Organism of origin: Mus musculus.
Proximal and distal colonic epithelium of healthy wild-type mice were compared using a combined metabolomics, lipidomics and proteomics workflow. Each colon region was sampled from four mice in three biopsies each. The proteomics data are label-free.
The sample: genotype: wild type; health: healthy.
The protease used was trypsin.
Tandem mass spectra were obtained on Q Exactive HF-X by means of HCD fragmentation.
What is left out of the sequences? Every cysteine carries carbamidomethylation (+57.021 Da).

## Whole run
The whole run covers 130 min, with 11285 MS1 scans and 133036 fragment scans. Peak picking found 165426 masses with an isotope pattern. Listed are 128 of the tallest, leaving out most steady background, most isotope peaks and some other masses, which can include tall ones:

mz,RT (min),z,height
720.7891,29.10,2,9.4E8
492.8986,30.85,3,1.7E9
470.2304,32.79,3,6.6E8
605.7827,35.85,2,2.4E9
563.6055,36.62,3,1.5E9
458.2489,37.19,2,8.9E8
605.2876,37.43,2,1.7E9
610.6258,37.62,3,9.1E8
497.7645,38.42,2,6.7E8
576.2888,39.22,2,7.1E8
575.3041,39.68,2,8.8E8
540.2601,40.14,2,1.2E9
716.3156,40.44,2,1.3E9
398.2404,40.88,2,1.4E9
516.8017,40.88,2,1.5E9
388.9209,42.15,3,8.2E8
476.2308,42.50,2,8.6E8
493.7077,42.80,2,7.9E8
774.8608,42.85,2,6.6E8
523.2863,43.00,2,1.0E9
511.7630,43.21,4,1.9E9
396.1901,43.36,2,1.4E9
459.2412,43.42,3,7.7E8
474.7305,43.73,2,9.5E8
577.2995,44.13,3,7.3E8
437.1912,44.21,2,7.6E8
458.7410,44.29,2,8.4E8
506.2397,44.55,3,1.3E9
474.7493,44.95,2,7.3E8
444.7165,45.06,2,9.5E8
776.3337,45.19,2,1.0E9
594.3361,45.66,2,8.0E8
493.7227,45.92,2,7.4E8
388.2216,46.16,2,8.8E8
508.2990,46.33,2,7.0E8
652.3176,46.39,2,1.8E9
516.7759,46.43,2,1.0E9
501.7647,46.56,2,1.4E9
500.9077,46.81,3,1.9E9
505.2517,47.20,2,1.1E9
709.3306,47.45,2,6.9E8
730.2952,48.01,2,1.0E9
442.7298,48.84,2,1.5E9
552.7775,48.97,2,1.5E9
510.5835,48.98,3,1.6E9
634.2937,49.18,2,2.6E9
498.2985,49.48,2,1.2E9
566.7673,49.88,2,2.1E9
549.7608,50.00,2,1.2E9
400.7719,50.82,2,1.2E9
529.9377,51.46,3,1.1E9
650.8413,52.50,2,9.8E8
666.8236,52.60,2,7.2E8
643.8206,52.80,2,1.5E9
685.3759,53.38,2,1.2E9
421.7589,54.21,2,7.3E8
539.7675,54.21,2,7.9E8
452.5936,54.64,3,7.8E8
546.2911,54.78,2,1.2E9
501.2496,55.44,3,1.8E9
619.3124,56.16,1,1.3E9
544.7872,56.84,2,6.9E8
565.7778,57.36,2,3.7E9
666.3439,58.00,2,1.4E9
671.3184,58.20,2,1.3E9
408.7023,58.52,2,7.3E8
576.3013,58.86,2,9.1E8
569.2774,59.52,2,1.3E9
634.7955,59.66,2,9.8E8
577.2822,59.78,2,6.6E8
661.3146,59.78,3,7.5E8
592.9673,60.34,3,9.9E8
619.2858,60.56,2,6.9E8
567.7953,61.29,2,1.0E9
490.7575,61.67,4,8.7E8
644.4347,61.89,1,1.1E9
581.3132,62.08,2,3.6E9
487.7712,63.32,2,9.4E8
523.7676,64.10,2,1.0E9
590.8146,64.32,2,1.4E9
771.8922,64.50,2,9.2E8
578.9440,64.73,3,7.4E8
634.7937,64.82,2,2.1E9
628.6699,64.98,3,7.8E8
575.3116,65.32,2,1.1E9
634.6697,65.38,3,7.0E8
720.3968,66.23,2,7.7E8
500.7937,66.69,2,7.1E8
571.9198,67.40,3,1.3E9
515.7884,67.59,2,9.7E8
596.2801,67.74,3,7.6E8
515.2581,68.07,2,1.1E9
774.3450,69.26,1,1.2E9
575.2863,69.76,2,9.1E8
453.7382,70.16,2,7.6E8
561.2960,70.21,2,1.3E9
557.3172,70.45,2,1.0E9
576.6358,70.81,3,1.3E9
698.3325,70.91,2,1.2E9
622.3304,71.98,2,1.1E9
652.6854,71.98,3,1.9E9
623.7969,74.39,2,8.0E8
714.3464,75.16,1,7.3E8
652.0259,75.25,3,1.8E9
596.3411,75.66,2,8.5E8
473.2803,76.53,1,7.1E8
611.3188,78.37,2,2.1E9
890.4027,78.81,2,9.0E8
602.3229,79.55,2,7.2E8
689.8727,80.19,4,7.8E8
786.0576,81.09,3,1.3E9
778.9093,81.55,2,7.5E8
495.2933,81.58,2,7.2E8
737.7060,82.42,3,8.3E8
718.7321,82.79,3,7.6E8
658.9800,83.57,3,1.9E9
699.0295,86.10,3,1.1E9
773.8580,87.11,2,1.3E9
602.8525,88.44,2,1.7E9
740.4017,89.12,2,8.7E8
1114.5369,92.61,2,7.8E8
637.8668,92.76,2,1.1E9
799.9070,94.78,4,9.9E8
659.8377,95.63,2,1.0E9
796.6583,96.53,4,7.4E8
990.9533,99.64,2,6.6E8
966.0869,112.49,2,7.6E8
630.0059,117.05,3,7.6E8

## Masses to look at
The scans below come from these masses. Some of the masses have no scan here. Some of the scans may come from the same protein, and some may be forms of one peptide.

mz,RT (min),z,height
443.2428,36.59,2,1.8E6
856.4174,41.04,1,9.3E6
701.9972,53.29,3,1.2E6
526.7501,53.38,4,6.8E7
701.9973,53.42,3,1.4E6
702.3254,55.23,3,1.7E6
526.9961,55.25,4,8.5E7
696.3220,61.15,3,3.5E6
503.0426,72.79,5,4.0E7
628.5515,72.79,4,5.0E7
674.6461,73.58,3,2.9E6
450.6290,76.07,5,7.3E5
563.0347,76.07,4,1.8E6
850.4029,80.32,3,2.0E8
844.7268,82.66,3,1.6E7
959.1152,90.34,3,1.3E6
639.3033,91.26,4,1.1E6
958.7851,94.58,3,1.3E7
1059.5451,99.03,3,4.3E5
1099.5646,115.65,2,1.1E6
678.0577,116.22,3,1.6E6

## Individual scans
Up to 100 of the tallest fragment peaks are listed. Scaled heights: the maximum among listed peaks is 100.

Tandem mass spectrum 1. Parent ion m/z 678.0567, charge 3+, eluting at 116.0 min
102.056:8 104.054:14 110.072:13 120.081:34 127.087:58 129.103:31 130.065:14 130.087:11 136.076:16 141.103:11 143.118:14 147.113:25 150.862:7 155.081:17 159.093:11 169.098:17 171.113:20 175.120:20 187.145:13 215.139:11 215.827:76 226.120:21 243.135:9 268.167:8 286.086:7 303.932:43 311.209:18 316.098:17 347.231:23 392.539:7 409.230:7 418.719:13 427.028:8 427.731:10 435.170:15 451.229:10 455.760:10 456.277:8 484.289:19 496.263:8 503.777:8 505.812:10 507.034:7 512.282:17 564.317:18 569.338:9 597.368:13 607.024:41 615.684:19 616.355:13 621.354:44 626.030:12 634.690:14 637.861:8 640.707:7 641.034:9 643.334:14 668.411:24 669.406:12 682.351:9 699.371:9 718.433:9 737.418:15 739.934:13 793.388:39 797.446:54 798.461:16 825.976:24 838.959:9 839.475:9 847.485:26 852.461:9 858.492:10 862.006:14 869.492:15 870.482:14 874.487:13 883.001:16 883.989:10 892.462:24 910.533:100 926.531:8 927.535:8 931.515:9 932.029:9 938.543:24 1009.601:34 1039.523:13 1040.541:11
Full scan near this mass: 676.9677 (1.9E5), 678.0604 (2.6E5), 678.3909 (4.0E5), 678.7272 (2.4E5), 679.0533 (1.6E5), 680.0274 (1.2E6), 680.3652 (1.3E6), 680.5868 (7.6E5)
Proposed sequence: IGPASQGLQK[Carbamyl]VLEALHSIK
Posterior probability: 80%
Could also be: something unlisted 20%
Interpreted peaks: 102.056 [immonium E]; 110.072 [immonium H]; 129.103 [y(1)-18]; 130.087 [y(1)-17]; 143.118 [a(2)]; 147.113 [y(1)]; 171.113 [b(2)]; 226.120 [int(GPA)]; 268.167 [b(3)]; 347.231 [y(3)]; 451.229 [int(EALH)]; 484.289 [y(4)]; 503.777 [b(10)-17(2+)]; 512.282 [b(10)(2+)]; 597.368 [y(5)]; 621.354 [y(17)(3+)]; 668.411 [y(6)]; 739.934 [y(13)(2+)]; 797.446 [y(7)]; 838.959 [y(15)-17(2+)]; 847.485 [y(15)(2+)]; 852.461 [b(9)]; 874.487 [y(16)-17(2+)]; 883.001 [y(16)(2+)]; 910.533 [y(8)]; 931.515 [y(17)(2+)]; 1009.601 [y(9)]

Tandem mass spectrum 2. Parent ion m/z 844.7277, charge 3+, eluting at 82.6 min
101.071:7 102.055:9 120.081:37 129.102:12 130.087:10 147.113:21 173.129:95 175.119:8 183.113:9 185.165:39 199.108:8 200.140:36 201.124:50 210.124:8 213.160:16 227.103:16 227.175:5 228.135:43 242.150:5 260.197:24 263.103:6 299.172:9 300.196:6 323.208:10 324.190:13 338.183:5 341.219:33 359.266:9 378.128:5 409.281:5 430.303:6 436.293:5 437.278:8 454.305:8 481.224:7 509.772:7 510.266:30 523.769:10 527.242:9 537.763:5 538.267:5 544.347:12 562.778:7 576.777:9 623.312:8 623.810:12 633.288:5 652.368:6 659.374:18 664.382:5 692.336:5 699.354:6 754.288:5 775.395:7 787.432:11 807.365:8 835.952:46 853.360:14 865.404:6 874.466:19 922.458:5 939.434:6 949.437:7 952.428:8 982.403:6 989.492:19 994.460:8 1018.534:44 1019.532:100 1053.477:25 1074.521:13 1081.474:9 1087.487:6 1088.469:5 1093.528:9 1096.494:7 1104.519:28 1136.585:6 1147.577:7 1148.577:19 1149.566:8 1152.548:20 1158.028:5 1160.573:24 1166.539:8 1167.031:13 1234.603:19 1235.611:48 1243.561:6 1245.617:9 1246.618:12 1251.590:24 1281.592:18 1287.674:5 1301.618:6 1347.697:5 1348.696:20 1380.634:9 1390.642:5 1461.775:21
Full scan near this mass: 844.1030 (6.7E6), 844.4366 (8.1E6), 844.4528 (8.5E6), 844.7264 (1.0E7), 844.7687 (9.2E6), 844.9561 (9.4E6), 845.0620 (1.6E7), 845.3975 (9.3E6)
Proposed sequence: SIVN[Ammonia-loss]NGHSFNVEFDDSQDNAVLK
Posterior probability: 35%
Could also be: SIVNN[Ammonia-loss]GHSFNVEFDDSQDNAVLK 30%; SIVNNGHSFN[Ammonia-loss]VEFDDSQDNAVLK 5%; something unlisted 30%
These differ only in where the modification sits.
Interpreted peaks, taking the likeliest candidate: 101.071 [immonium Q]; 102.055 [immonium E]; 120.081 [immonium F]; 129.102 [y(1)-18]; 130.087 [y(1)-17]; 147.113 [y(1)]; 173.129 [a(2)]; 183.113 [b(2)-18]; 201.124 [b(2)]; 260.197 [y(2)]; 300.196 [b(3)]; 359.266 [y(3)]; 378.128 [int(FDD)]; 430.303 [y(4)]; 527.242 [b(10)(2+)]; 544.347 [y(5)]; 576.777 [b(11)(2+)]; 659.374 [y(6)]; 787.432 [y(7)]; 874.466 [y(8)]; 939.434 [b(9)]; 989.492 [y(9)]; 1053.477 [b(10)]; 1087.487 [y(10)-17]; 1104.519 [y(10)]; 1152.548 [b(11)]; 1158.028 [y(21)-17(2+)]; 1166.539 [y(21)(2+)]; 1167.031 [y(21)(2+)+i]; 1251.590 [y(11)]; 1281.592 [b(12)]; 1380.634 [y(12)]

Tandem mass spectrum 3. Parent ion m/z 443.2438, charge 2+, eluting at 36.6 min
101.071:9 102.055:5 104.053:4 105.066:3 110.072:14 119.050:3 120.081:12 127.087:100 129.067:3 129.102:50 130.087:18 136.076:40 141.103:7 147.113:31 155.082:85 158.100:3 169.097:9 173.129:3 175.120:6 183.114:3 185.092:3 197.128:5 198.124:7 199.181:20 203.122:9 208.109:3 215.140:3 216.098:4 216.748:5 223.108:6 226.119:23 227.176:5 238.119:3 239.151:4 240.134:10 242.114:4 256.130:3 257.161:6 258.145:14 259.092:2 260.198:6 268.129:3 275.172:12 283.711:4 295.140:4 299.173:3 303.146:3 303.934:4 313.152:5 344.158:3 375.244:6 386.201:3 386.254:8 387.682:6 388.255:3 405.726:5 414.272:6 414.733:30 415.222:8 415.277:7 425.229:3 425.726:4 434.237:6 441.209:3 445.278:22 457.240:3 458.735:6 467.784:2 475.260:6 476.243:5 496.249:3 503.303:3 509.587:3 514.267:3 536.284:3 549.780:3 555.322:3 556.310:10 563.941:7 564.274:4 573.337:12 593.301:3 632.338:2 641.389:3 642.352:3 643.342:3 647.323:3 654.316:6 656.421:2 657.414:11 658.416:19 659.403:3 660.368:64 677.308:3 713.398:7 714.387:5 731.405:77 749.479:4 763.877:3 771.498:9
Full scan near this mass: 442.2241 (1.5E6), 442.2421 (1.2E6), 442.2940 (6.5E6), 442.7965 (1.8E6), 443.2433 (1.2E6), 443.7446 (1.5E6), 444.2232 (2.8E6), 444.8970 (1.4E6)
Proposed sequence: GPASQGLQK
Posterior probability: 99%
Interpreted peaks: 101.071 [immonium Q]; 127.087 [a(2)]; 129.102 [y(1)-18]; 130.087 [y(1)-17]; 141.103 [int(PA-28)]; 147.113 [y(1)]; 155.082 [b(2)]; 169.097 [int(PA)]; 198.124 [a(3)]; 208.109 [b(3)-18]; 216.098 [int(SQ)]; 226.119 [b(3)]; 238.119 [int(PAS-18)]; 256.130 [int(PAS)]; 257.161 [y(2)-18]; 258.145 [y(2)-17]; 275.172 [y(2)]; 295.140 [b(4)-18]; 299.173 [int(QGL)]; 313.152 [b(4)]; 344.158 [int(ASQG)]; 386.201 [int(SQGL)]; 388.255 [y(3)]; 405.726 [y(8)-18(2+)]; 414.733 [y(8)(2+)]; 434.237 [precursor-18(2+)]; 441.209 [b(5)]; 445.278 [y(4)]; 556.310 [y(5)-17]; 573.337 [y(5)]; 593.301 [b(7)-18]; 642.352 [y(6)-18]; 643.342 [y(6)-17]; 660.368 [y(6)]; 713.398 [y(7)-18]; 731.405 [y(7)]

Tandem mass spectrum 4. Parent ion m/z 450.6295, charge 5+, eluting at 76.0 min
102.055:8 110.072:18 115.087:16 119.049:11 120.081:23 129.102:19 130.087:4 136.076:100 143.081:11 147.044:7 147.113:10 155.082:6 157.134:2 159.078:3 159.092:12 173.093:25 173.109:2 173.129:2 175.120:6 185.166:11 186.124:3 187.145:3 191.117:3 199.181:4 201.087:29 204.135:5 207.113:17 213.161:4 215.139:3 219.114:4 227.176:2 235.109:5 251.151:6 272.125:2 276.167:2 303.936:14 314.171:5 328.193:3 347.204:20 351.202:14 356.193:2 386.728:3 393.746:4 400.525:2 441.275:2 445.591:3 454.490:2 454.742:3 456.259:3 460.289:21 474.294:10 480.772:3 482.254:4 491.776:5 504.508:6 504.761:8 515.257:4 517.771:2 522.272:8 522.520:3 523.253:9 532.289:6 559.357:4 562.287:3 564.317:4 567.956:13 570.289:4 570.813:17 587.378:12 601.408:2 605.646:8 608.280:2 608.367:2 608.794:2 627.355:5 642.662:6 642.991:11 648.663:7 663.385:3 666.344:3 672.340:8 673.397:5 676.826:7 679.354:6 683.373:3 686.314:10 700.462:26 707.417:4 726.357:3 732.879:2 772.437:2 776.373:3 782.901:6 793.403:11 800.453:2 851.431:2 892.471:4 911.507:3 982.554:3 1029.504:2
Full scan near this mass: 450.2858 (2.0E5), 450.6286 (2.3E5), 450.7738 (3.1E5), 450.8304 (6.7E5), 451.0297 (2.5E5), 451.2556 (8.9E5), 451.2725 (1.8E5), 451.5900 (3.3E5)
Proposed sequence: YAAELHLVHWNTKYGDFGK
Posterior probability: 99%
Interpreted peaks: 102.055 [immonium E]; 110.072 [immonium H]; 120.081 [immonium F]; 129.102 [y(1)-18]; 130.087 [y(1)-17]; 136.076 [immonium Y]; 147.113 [y(1)]; 159.092 [immonium W]; 186.124 [y(2)-18]; 204.135 [y(2)]; 207.113 [a(2)]; 235.109 [b(2)]; 272.125 [int(AAE)]; 314.171 [int(AEL)]; 351.202 [y(3)]; 515.257 [y(9)(2+)]; 517.771 [b(9)(2+)]; 522.272 [y(13)(3+)]; 523.253 [y(5)]; 567.956 [y(14)(3+)]; 605.646 [y(15)(3+)]; 648.663 [y(16)(3+)]; 672.340 [y(17)(3+)]; 676.826 [y(11)(2+)]; 686.314 [y(6)]; 726.357 [y(12)(2+)]; 782.901 [y(13)(2+)]; 851.431 [y(14)(2+)]; 1029.504 [y(9)]

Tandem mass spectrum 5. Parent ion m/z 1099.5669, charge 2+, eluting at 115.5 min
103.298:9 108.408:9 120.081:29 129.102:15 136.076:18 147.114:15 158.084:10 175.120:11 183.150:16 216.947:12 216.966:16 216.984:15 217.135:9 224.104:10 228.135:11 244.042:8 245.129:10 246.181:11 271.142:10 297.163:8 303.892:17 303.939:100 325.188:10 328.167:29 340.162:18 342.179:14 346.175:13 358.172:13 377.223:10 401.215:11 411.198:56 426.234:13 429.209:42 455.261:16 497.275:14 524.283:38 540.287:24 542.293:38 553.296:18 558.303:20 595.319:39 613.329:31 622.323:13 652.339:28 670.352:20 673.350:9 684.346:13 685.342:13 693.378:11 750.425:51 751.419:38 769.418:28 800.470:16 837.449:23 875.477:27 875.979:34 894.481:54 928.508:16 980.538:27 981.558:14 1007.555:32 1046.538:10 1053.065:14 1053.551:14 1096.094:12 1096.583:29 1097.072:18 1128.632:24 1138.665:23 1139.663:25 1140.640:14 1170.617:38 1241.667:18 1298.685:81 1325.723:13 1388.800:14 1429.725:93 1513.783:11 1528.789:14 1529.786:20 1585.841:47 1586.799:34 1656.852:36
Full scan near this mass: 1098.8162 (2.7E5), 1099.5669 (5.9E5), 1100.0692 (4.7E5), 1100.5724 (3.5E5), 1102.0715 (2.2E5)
Proposed sequence: SAAAGALAGVMGAYLGSPIYMVK
Posterior probability: 90%
Interpreted peaks: 129.102 [y(1)-18]; 136.076 [immonium Y]; 147.114 [y(1)]; 228.135 [int(AGV)]; 246.181 [y(2)]; 271.142 [int(AAAG)]; 340.162 [b(5)-18]; 358.172 [b(5)]; 377.223 [y(3)]; 401.215 [a(6)]; 411.198 [b(6)-18]; 429.209 [b(6)]; 524.283 [b(7)-18]; 540.287 [y(4)]; 542.293 [b(7)]; 595.319 [b(8)-18]; 613.329 [b(8)]; 652.339 [b(9)-18]; 670.352 [b(9)]; 750.425 [y(6)]; 751.419 [b(10)-18]; 769.418 [b(10)]; 837.449 [y(7)]; 894.481 [y(8)]; 1007.555 [y(9)]; 1170.617 [y(10)]; 1241.667 [y(11)]; 1298.685 [y(12)]; 1429.725 [y(13)]; 1528.789 [y(14)]; 1529.786 [y(14)+i]; 1656.852 [y(16)]

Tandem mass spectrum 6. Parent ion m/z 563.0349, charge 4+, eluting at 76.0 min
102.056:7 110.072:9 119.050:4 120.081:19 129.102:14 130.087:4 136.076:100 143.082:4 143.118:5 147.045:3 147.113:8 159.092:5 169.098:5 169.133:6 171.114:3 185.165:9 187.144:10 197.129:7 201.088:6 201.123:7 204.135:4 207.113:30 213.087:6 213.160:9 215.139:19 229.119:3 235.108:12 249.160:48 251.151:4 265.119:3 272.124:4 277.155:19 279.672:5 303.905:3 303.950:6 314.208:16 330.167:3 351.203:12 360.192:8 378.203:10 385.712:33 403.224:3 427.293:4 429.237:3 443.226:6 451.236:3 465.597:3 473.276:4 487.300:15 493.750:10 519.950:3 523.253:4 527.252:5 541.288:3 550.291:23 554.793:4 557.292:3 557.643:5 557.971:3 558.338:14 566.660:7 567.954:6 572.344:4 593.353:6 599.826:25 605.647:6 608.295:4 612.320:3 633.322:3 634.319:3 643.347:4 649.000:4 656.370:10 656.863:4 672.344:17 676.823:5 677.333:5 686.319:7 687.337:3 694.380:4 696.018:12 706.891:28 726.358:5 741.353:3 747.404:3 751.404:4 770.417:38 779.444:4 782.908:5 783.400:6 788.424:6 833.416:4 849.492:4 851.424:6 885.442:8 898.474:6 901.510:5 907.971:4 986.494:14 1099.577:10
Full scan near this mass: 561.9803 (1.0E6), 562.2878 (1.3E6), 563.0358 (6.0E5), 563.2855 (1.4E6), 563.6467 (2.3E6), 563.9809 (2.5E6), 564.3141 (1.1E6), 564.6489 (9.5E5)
Same neutral mass as scan 4, at another charge and at about the same time. Shared peaks include scan 4's y(6), y(11)(2+), y(12)(2+), y(13)(2+), y(14)(2+), y(14)(3+), y(15)(3+) and y(17)(3+).
Proposed sequence: YAAELHLVHWNTKYGDFGK
Posterior probability: 99%
Interpreted peaks: 102.056 [immonium E]; 110.072 [immonium H]; 120.081 [immonium F]; 129.102 [y(1)-18]; 130.087 [y(1)-17]; 136.076 [immonium Y]; 147.113 [y(1)]; 159.092 [immonium W]; 204.135 [y(2)]; 207.113 [a(2)]; 235.108 [b(2)]; 272.124 [int(AAE)]; 351.203 [y(3)]; 523.253 [y(5)]; 567.954 [y(14)(3+)]; 605.647 [y(15)(3+)]; 608.295 [y(10)(2+)]; 672.344 [y(17)(3+)]; 676.823 [y(11)(2+)]; 686.319 [y(6)]; 696.018 [y(18)(3+)]; 726.358 [y(12)(2+)]; 782.908 [y(13)(2+)]; 851.424 [y(14)(2+)]; 907.971 [y(15)(2+)]
Another precursor seems to contribute: LYTLVLTDPDAPSRK (3+), giving 277.155 [b(2)]; 378.203 [b(3)]; 487.300 [y(4)]; 558.338 [y(5)]; 770.417 [y(7)]; 885.442 [y(8)]; 986.494 [y(9)]; 1099.577 [y(10)]

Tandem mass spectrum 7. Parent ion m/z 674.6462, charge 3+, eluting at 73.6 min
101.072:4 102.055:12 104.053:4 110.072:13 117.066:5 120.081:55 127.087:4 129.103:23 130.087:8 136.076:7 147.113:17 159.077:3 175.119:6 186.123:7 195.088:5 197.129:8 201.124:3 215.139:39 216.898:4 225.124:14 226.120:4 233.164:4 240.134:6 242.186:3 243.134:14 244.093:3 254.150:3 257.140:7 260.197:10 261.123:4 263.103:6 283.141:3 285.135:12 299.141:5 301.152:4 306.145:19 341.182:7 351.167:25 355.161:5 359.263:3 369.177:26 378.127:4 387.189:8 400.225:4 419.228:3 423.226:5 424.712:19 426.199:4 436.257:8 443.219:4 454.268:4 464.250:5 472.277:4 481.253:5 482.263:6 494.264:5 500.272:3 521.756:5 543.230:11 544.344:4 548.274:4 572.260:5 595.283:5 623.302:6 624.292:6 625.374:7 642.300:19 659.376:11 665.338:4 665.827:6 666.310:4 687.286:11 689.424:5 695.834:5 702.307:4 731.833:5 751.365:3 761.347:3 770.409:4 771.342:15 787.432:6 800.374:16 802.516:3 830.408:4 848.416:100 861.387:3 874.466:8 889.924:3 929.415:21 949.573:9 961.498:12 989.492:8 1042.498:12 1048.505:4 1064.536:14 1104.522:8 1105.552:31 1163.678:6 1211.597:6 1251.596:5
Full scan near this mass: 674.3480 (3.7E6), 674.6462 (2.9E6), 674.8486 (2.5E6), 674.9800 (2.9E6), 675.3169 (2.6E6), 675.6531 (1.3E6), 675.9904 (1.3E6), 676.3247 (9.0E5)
Proposed sequence: GHSFNVEFDDSQDNAVLK
Posterior probability: 99%
Interpreted peaks: 101.072 [immonium Q]; 102.055 [immonium E]; 110.072 [immonium H]; 120.081 [immonium F]; 129.103 [y(1)-18]; 130.087 [y(1)-17]; 147.113 [y(1)]; 195.088 [b(2)]; 242.186 [y(2)-18]; 260.197 [y(2)]; 359.263 [y(3)]; 543.230 [b(5)]; 544.344 [y(5)]; 624.292 [b(6)-18]; 642.300 [b(6)]; 659.376 [y(6)]; 731.833 [y(13)-17(2+)]; 770.409 [y(7)-17]; 771.342 [b(7)]; 787.432 [y(7)]; 874.466 [y(8)]; 929.415 [b(17)-18(2+)]; 989.492 [y(9)]; 1104.522 [y(10)]; 1251.596 [y(11)]

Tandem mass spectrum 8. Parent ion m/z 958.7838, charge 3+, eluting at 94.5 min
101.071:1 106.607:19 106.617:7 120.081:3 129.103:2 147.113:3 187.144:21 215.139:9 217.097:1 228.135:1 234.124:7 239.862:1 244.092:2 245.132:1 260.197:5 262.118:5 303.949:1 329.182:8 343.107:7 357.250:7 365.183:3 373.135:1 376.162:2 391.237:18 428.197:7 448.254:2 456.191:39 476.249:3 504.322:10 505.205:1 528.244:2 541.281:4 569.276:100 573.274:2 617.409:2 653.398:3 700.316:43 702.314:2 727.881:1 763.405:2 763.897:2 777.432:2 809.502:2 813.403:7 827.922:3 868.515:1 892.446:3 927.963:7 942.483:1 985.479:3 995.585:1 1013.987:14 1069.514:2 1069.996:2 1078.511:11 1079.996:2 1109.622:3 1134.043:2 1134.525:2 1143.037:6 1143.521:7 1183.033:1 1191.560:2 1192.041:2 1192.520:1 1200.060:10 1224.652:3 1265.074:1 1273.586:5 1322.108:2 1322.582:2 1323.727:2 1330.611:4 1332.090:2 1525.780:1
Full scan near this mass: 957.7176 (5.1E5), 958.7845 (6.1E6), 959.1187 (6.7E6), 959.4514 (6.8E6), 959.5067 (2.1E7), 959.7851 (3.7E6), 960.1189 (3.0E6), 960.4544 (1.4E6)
Proposed sequence: TLNFNEEGDAEEAMVDNWRPAQPLK
Posterior probability: 99%
Interpreted peaks: 101.071 [immonium Q]; 120.081 [immonium F]; 129.103 [y(1)-18]; 147.113 [y(1)]; 187.144 [a(2)]; 215.139 [b(2)]; 244.092 [int(GDA)]; 260.197 [y(2)]; 329.182 [b(3)]; 357.250 [y(3)]; 373.135 [int(NEE)]; 376.162 [int(NFN)]; 448.254 [a(4)]; 476.249 [b(4)]; 505.205 [int(NFNE)]; 573.274 [b(5)-17]; 653.398 [y(6)]; 702.314 [b(6)-17]; 727.881 [y(12)(2+)]; 763.405 [y(13)(2+)]; 809.502 [y(7)]; 827.922 [y(14)(2+)]; 892.446 [y(15)(2+)]; 927.963 [y(16)(2+)]; 985.479 [y(17)(2+)]; 995.585 [y(8)]; 1013.987 [y(18)(2+)]; 1069.514 [y(19)-18(2+)]; 1069.996 [y(19)-17(2+)]; 1078.511 [y(19)(2+)]; 1109.622 [y(9)]; 1134.525 [y(20)-17(2+)]; 1143.037 [y(20)(2+)]; 1200.060 [y(21)(2+)]; 1224.652 [y(10)]; 1265.074 [y(22)-17(2+)]; 1273.586 [y(22)(2+)]; 1322.108 [y(23)-17(2+)]; 1323.727 [y(11)]; 1330.611 [y(23)(2+)]; 1525.780 [y(13)]

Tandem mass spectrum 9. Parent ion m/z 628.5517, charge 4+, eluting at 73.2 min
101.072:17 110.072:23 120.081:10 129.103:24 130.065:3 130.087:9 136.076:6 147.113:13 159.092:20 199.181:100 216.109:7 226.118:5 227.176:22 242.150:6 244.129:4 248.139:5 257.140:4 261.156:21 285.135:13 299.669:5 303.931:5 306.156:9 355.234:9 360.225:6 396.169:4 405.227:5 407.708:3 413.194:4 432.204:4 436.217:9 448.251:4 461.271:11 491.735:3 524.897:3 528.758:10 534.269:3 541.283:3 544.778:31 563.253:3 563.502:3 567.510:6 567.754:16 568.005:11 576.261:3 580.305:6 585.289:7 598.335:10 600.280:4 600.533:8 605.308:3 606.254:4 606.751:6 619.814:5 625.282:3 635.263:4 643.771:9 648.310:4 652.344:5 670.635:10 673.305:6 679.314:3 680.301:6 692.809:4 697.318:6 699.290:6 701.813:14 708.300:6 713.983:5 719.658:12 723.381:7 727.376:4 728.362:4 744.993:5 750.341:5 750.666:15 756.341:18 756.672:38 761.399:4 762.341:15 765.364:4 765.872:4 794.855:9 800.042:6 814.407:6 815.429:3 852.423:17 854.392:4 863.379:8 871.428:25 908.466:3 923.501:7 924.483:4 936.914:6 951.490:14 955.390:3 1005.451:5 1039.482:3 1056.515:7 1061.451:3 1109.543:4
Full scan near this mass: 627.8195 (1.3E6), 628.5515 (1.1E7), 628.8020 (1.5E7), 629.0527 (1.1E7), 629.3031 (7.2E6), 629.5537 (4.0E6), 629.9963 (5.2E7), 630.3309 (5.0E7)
Proposed sequence: LIQFHFHWGSSDGQGSEHTVNK
Posterior probability: 99%
Interpreted peaks: 101.072 [immonium Q]; 110.072 [immonium H]; 120.081 [immonium F]; 129.103 [y(1)-18]; 130.087 [y(1)-17]; 147.113 [y(1)]; 159.092 [immonium W]; 199.181 [a(2)]; 227.176 [b(2)]; 242.150 [int(IQ)]; 244.129 [y(2)-17]; 257.140 [int(FH-28)]; 261.156 [y(2)]; 285.135 [int(FH)]; 299.669 [y(5)(2+)]; 355.234 [b(3)]; 360.225 [y(3)]; 407.708 [y(7)(2+)]; 413.194 [int(QFH)]; 432.204 [int(FHF)]; 436.217 [y(8)(2+)]; 461.271 [y(4)]; 491.735 [y(9)-17(2+)]; 528.758 [y(10)(2+)]; 598.335 [y(5)]; 600.280 [y(21)(4+)]; 600.533 [y(21)(4+)+i]; 670.635 [y(18)(3+)]; 673.305 [y(13)(2+)]; 692.809 [y(14)-18(2+)]; 701.813 [y(14)(2+)]; 719.658 [y(19)(3+)]; 727.376 [y(6)]; 762.341 [y(20)(3+)]; 794.855 [y(15)(2+)]; 800.042 [y(21)(3+)]; 814.407 [y(7)]; 854.392 [y(8)-17]; 863.379 [y(16)(2+)]; 871.428 [y(8)]; 923.501 [b(7)]; 936.914 [y(17)(2+)]; 1005.451 [y(18)(2+)]; 1039.482 [y(10)-17]; 1056.515 [y(10)]

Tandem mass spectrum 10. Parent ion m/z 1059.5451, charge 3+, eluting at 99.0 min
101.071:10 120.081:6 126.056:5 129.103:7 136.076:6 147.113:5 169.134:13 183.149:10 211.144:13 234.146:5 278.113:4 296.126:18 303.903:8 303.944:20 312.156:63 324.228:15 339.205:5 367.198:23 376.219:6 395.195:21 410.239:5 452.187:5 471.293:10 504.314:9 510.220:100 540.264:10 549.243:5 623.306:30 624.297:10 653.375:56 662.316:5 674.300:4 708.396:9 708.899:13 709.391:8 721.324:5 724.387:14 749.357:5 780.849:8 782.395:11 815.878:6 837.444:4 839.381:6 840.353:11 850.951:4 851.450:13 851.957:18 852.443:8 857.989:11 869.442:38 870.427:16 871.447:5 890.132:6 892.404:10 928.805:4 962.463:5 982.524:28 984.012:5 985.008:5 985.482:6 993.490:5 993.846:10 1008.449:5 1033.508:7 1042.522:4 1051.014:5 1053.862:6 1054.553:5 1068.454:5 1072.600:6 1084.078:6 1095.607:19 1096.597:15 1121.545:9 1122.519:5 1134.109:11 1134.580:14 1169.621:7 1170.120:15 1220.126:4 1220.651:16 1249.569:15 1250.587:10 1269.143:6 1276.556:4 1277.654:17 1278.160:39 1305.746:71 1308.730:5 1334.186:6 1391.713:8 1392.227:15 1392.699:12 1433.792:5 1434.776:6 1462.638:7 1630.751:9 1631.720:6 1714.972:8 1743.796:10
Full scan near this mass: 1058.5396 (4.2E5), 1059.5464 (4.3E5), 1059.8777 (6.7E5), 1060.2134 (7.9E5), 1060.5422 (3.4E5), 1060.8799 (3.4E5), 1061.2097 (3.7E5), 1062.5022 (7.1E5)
Proposed sequence: [Gln->pyro-Glu]-QSPVDIDTATAQHDPALQPLLISYDKAASK
Posterior probability: 99%
Interpreted peaks: 101.071 [immonium Q]; 129.103 [y(1)-18]; 136.076 [immonium Y]; 147.113 [y(1)]; 183.149 [int(PL-28)]; 211.144 [int(PL)]; 234.146 [y(2)]; 278.113 [b(3)-18]; 296.126 [b(3)]; 312.156 [int(PVD)]; 324.228 [int(PLL)]; 339.205 [int(LQP)]; 367.198 [a(4)]; 376.219 [y(4)]; 395.195 [b(4)]; 410.239 [int(PALQ)]; 452.187 [int(AQHD)]; 504.314 [y(5)]; 510.220 [b(5)]; 540.264 [int(PVDID)]; 623.306 [b(6)]; 653.375 [y(12)(2+)]; 674.300 [b(13)(2+)]; 708.396 [y(13)-18(2+)]; 708.899 [y(13)-17(2+)]; 782.395 [y(7)]; 815.878 [b(16)(2+)]; 839.381 [b(8)]; 857.989 [y(16)(2+)]; 869.442 [y(8)]; 892.404 [b(9)-18]; 982.524 [y(9)]; 1053.862 [precursor-17(3+)]; 1095.607 [y(10)]; 1134.109 [y(21)(2+)]; 1169.621 [y(22)(2+)]; 1170.120 [y(22)(2+)+i]; 1220.126 [y(23)(2+)]; 1269.143 [y(24)-17(2+)]; 1277.654 [y(24)(2+)]; 1278.160 [y(24)(2+)+i]; 1305.746 [y(12)]; 1334.186 [y(25)(2+)]; 1391.713 [y(26)(2+)]; 1392.699 [b(26)-17(2+)]; 1433.792 [y(13)]; 1462.638 [b(14)]; 1630.751 [b(16)]; 1714.972 [y(16)]; 1743.796 [b(17)]

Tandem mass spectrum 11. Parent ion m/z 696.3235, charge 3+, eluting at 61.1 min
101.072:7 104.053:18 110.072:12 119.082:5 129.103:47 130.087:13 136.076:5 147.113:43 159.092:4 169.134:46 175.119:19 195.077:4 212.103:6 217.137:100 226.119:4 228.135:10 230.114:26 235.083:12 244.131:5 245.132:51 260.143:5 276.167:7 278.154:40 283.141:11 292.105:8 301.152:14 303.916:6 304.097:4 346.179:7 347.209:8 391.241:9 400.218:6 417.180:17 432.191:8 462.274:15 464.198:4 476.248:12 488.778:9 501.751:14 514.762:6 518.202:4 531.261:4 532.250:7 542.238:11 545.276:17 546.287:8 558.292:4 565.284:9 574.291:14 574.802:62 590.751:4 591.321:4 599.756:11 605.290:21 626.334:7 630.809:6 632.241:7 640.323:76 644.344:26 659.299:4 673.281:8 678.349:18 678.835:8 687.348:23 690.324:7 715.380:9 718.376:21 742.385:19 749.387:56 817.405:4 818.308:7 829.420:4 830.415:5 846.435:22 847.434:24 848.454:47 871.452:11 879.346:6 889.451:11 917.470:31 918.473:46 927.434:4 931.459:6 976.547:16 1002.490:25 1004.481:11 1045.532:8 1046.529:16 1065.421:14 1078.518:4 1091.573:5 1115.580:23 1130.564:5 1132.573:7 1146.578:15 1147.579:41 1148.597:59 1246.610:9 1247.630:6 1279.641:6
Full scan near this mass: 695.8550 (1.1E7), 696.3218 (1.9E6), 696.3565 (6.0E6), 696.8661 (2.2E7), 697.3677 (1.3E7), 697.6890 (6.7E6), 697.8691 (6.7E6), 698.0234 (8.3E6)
Proposed sequence: HN[Ammonia-loss]GPENWHKDFPIANGDR
Posterior probability: 35%
Could also be: something unlisted 65%
Interpreted peaks: 110.072 [immonium H]; 159.092 [immonium W]; 175.119 [y(1)]; 235.083 [b(2)]; 292.105 [b(3)]; 518.202 [b(5)]; 532.250 [y(5)]; 542.238 [b(9)(2+)]; 590.751 [b(10)-18(2+)]; 599.756 [b(10)(2+)]; 632.241 [b(6)]; 673.281 [b(11)(2+)]; 690.324 [precursor-18(3+)]; 742.385 [y(7)]; 871.452 [y(8)-18]; 889.451 [y(8)]; 1004.481 [y(9)]; 1132.573 [y(10)]

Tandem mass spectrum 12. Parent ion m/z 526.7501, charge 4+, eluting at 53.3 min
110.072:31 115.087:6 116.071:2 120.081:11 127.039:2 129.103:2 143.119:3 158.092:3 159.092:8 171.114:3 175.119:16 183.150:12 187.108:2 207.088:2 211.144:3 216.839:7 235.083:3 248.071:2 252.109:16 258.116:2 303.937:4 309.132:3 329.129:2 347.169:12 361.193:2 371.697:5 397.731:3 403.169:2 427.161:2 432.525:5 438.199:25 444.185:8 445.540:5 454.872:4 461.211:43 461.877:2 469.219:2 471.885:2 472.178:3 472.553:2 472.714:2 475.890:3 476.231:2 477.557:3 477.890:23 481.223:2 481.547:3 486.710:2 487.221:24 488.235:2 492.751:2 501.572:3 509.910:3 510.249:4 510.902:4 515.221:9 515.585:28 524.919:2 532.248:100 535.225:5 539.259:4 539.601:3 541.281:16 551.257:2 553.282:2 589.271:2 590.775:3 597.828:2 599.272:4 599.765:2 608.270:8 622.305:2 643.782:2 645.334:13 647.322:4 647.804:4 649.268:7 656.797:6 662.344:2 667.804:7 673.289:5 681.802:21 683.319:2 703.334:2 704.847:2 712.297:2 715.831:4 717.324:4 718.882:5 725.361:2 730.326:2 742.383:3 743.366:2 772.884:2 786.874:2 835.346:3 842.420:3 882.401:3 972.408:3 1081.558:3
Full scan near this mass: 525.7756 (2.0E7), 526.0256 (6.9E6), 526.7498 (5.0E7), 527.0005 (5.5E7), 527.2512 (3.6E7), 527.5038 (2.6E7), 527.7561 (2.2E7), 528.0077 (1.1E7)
Proposed sequence: HNGPENWHKDFPIANGDR
Posterior probability: 99%
Interpreted peaks: 110.072 [immonium H]; 120.081 [immonium F]; 158.092 [y(1)-17]; 159.092 [immonium W]; 175.119 [y(1)]; 183.150 [int(PI-28)]; 211.144 [int(PI)]; 235.083 [b(2)-17]; 252.109 [b(2)]; 258.116 [y(5)-17(2+)]; 309.132 [b(3)]; 347.169 [y(3)]; 371.697 [y(7)(2+)]; 444.185 [y(4)-17]; 454.872 [b(11)(3+)]; 461.211 [y(4)]; 486.710 [b(8)(2+)]; 487.221 [b(12)(3+)]; 515.221 [y(5)-17]; 524.919 [b(13)(3+)]; 532.248 [y(5)]; 535.225 [b(5)]; 599.272 [b(10)-18(2+)]; 599.765 [b(10)-17(2+)]; 608.270 [b(10)(2+)]; 645.334 [y(6)]; 649.268 [b(6)]; 673.289 [b(11)-17(2+)]; 681.802 [b(11)(2+)]; 725.361 [y(7)-17]; 730.326 [b(12)(2+)]; 742.383 [y(7)]; 786.874 [b(13)(2+)]; 835.346 [b(7)]; 972.408 [b(8)]

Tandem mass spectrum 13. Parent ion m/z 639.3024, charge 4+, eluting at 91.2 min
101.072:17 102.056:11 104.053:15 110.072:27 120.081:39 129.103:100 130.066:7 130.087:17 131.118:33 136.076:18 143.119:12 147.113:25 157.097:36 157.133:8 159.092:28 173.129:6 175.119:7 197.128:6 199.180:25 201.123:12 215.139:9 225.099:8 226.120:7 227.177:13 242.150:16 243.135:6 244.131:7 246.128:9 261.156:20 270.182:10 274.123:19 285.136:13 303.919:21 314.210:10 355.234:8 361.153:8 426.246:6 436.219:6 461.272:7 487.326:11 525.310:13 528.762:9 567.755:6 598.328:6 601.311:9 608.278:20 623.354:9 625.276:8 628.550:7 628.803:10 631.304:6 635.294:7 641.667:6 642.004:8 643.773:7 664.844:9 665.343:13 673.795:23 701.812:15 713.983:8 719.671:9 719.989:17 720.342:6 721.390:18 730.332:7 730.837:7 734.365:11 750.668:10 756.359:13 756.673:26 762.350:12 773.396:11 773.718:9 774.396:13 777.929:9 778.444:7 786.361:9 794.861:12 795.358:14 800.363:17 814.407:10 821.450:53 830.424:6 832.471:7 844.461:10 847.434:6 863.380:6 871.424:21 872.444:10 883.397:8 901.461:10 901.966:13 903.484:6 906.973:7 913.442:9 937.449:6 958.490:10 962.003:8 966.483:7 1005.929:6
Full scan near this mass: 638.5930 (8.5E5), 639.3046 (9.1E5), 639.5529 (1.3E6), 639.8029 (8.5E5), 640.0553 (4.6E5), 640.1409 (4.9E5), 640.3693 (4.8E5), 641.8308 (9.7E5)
Relative to scan 9, this peptide measures about 43.00 Da heavier. Recurring here: that scan's y(7), y(8), y(8)(2+), y(10)(2+), y(14)(2+), y(15)(2+), y(16)(2+) and y(20)(3+). Moved by the same mass: that scan's b(2) to 270.182, b(7) to 966.483.
Proposed sequence: [Carbamyl]-LIQFHFHWGSSDGQGSEHTVNK
Posterior probability: 75%
Could also be: something unlisted 25%
Interpreted peaks: 101.072 [immonium Q]; 102.056 [immonium E]; 110.072 [immonium H]; 120.081 [immonium F]; 129.103 [a(1)]; 130.087 [y(1)-17]; 147.113 [y(1)]; 157.097 [b(1)]; 159.092 [immonium W]; 244.131 [y(2)-17]; 261.156 [y(2)]; 270.182 [b(2)]; 436.219 [y(8)(2+)]; 461.272 [y(4)]; 528.762 [y(10)(2+)]; 598.328 [y(5)]; 608.278 [int(HFHW)]; 665.343 [b(5)-17]; 701.812 [y(14)(2+)]; 762.350 [y(20)(3+)]; 794.861 [y(15)(2+)]; 795.358 [y(15)(2+)+i]; 814.407 [y(7)]; 863.380 [y(16)(2+)]; 871.424 [y(8)]; 966.483 [b(7)]

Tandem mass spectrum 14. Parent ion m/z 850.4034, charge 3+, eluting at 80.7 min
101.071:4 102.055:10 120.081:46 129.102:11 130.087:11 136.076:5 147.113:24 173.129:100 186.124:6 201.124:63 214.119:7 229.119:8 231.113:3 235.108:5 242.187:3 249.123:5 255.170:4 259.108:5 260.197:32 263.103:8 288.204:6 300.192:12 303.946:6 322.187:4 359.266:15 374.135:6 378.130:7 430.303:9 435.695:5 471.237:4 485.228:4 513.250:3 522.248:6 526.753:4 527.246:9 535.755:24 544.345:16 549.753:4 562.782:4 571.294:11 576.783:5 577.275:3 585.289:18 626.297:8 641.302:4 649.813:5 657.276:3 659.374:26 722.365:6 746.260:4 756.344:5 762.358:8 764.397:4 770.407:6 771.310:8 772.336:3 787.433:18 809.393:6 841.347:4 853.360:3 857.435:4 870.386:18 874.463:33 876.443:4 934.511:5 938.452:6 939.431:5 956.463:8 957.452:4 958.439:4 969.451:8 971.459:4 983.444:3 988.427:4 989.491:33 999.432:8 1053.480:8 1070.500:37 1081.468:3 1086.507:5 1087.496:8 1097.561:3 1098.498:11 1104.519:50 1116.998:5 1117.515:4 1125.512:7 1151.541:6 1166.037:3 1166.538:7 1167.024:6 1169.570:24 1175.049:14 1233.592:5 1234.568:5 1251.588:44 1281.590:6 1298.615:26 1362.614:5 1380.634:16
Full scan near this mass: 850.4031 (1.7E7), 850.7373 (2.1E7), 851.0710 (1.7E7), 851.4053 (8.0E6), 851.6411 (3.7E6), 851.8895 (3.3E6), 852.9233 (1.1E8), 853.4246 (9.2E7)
Compared with scan 7, this peptide measures about 527.27 Da heavier. The peaks in common include scan 7's y(3), y(5), y(6), y(7), y(8), y(9), y(10) and y(11). Moved by the same mass: that scan's b(2) to 722.365 (b(7) here), b(5) to 1070.500 (b(10) here), b(6) to 1169.570 (b(11) here), b(7) to 1298.615 (b(12) here).
Proposed sequence: SIVNNGHSFNVEFDDSQDNAVLK
Posterior probability: 99%
Interpreted peaks: 101.071 [immonium Q]; 102.055 [immonium E]; 120.081 [immonium F]; 129.102 [y(1)-18]; 130.087 [y(1)-17]; 147.113 [y(1)]; 173.129 [a(2)]; 186.124 [int(VN-28)]; 201.124 [b(2)]; 214.119 [int(VN)]; 229.119 [int(VE)]; 235.108 [int(SF)]; 242.187 [y(2)-18]; 260.197 [y(2)]; 263.103 [int(FD)]; 300.192 [b(3)]; 359.266 [y(3)]; 378.130 [int(FDD)]; 430.303 [y(4)]; 526.753 [b(10)-18(2+)]; 527.246 [b(10)-17(2+)]; 535.755 [b(10)(2+)]; 544.345 [y(5)]; 626.297 [y(11)(2+)]; 641.302 [b(12)-17(2+)]; 649.813 [b(12)(2+)]; 659.374 [y(6)]; 722.365 [b(7)]; 770.407 [y(7)-17]; 787.433 [y(7)]; 809.393 [b(8)]; 857.435 [y(8)-17]; 874.463 [y(8)]; 938.452 [b(9)-18]; 939.431 [b(9)-17]; 956.463 [b(9)]; 989.491 [y(9)]; 1053.480 [b(10)-17]; 1070.500 [b(10)]; 1086.507 [y(10)-18]; 1087.496 [y(10)-17]; 1104.519 [y(10)]; 1116.998 [y(20)-17(2+)]; 1125.512 [y(20)(2+)]; 1166.037 [y(21)-18(2+)]; 1166.538 [y(21)-17(2+)]; 1169.570 [b(11)]; 1175.049 [y(21)(2+)]; 1234.568 [y(11)-17]; 1251.588 [y(11)]; 1281.590 [b(12)-17]; 1298.615 [b(12)]; 1362.614 [y(12)-18]; 1380.634 [y(12)]

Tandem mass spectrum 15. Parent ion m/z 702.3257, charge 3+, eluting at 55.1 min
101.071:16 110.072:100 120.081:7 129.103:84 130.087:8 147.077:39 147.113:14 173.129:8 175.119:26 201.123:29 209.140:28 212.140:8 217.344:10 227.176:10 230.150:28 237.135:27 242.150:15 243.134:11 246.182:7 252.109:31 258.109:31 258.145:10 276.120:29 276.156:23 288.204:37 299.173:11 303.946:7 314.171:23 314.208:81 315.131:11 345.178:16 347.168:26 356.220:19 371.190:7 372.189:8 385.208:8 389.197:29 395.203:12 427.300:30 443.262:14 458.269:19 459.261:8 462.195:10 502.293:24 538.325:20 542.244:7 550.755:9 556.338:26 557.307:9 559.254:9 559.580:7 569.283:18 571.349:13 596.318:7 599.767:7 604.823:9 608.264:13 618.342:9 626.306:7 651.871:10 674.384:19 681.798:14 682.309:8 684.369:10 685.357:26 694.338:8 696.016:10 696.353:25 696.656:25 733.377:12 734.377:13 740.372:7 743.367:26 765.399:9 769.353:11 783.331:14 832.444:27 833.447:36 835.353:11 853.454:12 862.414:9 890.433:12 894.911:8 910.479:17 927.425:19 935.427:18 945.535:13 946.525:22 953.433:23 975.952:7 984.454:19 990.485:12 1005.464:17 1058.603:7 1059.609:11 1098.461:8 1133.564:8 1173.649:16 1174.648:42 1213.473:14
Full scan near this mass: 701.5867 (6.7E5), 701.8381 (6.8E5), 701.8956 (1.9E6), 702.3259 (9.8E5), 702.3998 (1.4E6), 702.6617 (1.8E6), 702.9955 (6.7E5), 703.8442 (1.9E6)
Against scan 12, this peptide measures about 0.98 Da heavier. Recurring here: that scan's b(2), b(7), b(10)(2+), b(11)(2+), y(1) and y(3). Shifted by that mass, divided by the ion's charge: scan 12's y(4) to 462.195, y(7) to 743.367, y(7)(2+) to 372.189.
Proposed sequence: HNGPENWHKDFPIAN[Deamidated]GDR
Posterior probability: 99%
Interpreted peaks: 110.072 [immonium H]; 120.081 [immonium F]; 175.119 [y(1)]; 252.109 [b(2)]; 347.168 [y(3)]; 372.189 [y(7)(2+)]; 462.195 [y(4)]; 542.244 [b(9)-17(2+)]; 550.755 [b(9)(2+)]; 608.264 [b(10)(2+)]; 681.798 [b(11)(2+)]; 696.656 [precursor-17(3+)]; 743.367 [y(7)]; 835.353 [b(7)]; 890.433 [y(8)]; 927.425 [y(16)(2+)]; 984.454 [y(17)(2+)]; 1005.464 [y(9)]; 1133.564 [y(10)]

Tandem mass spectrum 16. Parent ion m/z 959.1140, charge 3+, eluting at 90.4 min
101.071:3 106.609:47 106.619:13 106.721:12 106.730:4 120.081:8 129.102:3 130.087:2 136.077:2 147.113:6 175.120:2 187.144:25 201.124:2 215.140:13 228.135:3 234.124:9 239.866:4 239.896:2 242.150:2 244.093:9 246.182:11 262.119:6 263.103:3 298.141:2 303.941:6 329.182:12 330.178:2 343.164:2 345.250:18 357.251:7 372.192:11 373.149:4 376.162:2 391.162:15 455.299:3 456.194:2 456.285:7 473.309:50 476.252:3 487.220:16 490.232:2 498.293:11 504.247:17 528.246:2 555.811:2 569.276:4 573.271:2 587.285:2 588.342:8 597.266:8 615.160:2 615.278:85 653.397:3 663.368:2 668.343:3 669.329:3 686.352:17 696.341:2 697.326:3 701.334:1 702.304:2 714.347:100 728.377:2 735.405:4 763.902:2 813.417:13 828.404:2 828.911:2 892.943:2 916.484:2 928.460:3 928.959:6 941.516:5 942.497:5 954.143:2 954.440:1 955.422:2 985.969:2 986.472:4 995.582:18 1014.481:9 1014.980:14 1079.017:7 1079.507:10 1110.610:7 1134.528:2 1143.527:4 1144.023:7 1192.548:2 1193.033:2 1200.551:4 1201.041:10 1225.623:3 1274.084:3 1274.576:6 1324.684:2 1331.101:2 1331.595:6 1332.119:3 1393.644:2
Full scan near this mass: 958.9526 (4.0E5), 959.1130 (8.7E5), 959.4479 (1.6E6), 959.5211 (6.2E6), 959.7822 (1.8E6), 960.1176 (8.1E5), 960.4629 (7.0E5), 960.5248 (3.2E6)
Relative to scan 8, this peptide measures about 0.99 Da heavier. Recurring here: scan 8's b(2), b(3), b(4), y(1), y(3), y(6) and y(8). Moved by the same mass, divided by the ion's charge: scan 8's y(9) to 1110.610, y(10) to 1225.623, y(12)(2+) to 728.377, y(13)(2+) to 763.902, y(14)(2+) to 828.404.
Proposed sequence: TLNFNEEGDAEEAMVDN[Deamidated]WRPAQPLK
Posterior probability: 99%
Interpreted peaks: 101.071 [immonium Q]; 120.081 [immonium F]; 129.102 [y(1)-18]; 130.087 [y(1)-17]; 147.113 [y(1)]; 187.144 [a(2)]; 215.140 [b(2)]; 244.093 [int(GDA)]; 329.182 [b(3)]; 357.251 [y(3)]; 373.149 [int(FNE-18)]; 376.162 [int(NFN)]; 391.162 [int(FNE)]; 476.252 [b(4)]; 498.293 [y(8)(2+)]; 555.811 [y(9)(2+)]; 573.271 [b(5)-17]; 653.397 [y(6)]; 701.334 [b(6)-18]; 702.304 [b(6)-17]; 728.377 [y(12)(2+)]; 763.902 [y(13)(2+)]; 828.404 [y(14)(2+)]; 828.911 [y(14)(2+)+i]; 892.943 [y(15)(2+)]; 928.460 [y(16)(2+)]; 928.959 [y(16)(2+)+i]; 985.969 [y(17)(2+)]; 986.472 [y(17)(2+)+i]; 995.582 [y(8)]; 1014.481 [y(18)(2+)]; 1014.980 [y(18)(2+)+i]; 1079.017 [y(19)(2+)]; 1110.610 [y(9)]; 1134.528 [y(20)-18(2+)]; 1143.527 [y(20)(2+)]; 1144.023 [y(20)(2+)+i]; 1200.551 [y(21)(2+)]; 1225.623 [y(10)]; 1274.084 [y(22)(2+)]; 1274.576 [y(22)(2+)+i]; 1324.684 [y(11)]; 1331.101 [y(23)(2+)]; 1331.595 [y(23)(2+)+i]

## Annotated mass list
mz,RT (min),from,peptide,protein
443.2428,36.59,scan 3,GPASQGLQK,Ca2
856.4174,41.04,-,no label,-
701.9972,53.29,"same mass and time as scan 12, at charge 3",HNGPENWHKDFPIANGDR,Ca2
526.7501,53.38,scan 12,HNGPENWHKDFPIANGDR,Ca2
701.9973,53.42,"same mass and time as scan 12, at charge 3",HNGPENWHKDFPIANGDR,Ca2
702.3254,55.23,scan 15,HNGPENWHKDFPIAN[Deamidated]GDR,Ca2
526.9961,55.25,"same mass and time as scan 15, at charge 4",HNGPENWHKDFPIAN[Deamidated]GDR,Ca2
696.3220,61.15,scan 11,HN[Ammonia-loss]GPENWHKDFPIANGDR (only a guess),"Ca2, if the peptide is right"
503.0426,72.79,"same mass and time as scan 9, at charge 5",LIQFHFHWGSSDGQGSEHTVNK,Ca2
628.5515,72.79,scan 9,LIQFHFHWGSSDGQGSEHTVNK,Ca2
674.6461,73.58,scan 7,GHSFNVEFDDSQDNAVLK,Ca2
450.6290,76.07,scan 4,YAAELHLVHWNTKYGDFGK,Ca2
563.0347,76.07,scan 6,YAAELHLVHWNTKYGDFGK,Ca2
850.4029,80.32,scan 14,SIVNNGHSFNVEFDDSQDNAVLK,Ca2
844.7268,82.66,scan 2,SIVN[Ammonia-loss]NGHSFNVEFDDSQDNAVLK (only a guess),"Ca2, if the peptide is right"
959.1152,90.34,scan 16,TLNFNEEGDAEEAMVDN[Deamidated]WRPAQPLK,Ca2
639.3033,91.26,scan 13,[Carbamyl]-LIQFHFHWGSSDGQGSEHTVNK (uncertain),"Ca2, if the peptide is right"
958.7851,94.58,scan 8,TLNFNEEGDAEEAMVDNWRPAQPLK,Ca2
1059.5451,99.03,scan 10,[Gln->pyro-Glu]-QSPVDIDTATAQHDPALQPLLISYDKAASK,Ca2
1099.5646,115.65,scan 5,SAAAGALAGVMGAYLGSPIYMVK,Slc25a35
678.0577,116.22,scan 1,IGPASQGLQK[Carbamyl]VLEALHSIK (uncertain),"Ca2, if the peptide is right"

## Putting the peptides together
- Scans 3, 4, 6, 7, 8, 9, 10, 12, 14, 15 and 16: 8 peptides of Carbonic anhydrase 2 (Ca2, P00920). These scans cover residues 10-80, 90-111, 114-132, 150-158 and 227-251 of its 260 residues. Scans 1, 2, 11 and 13 may belong here too.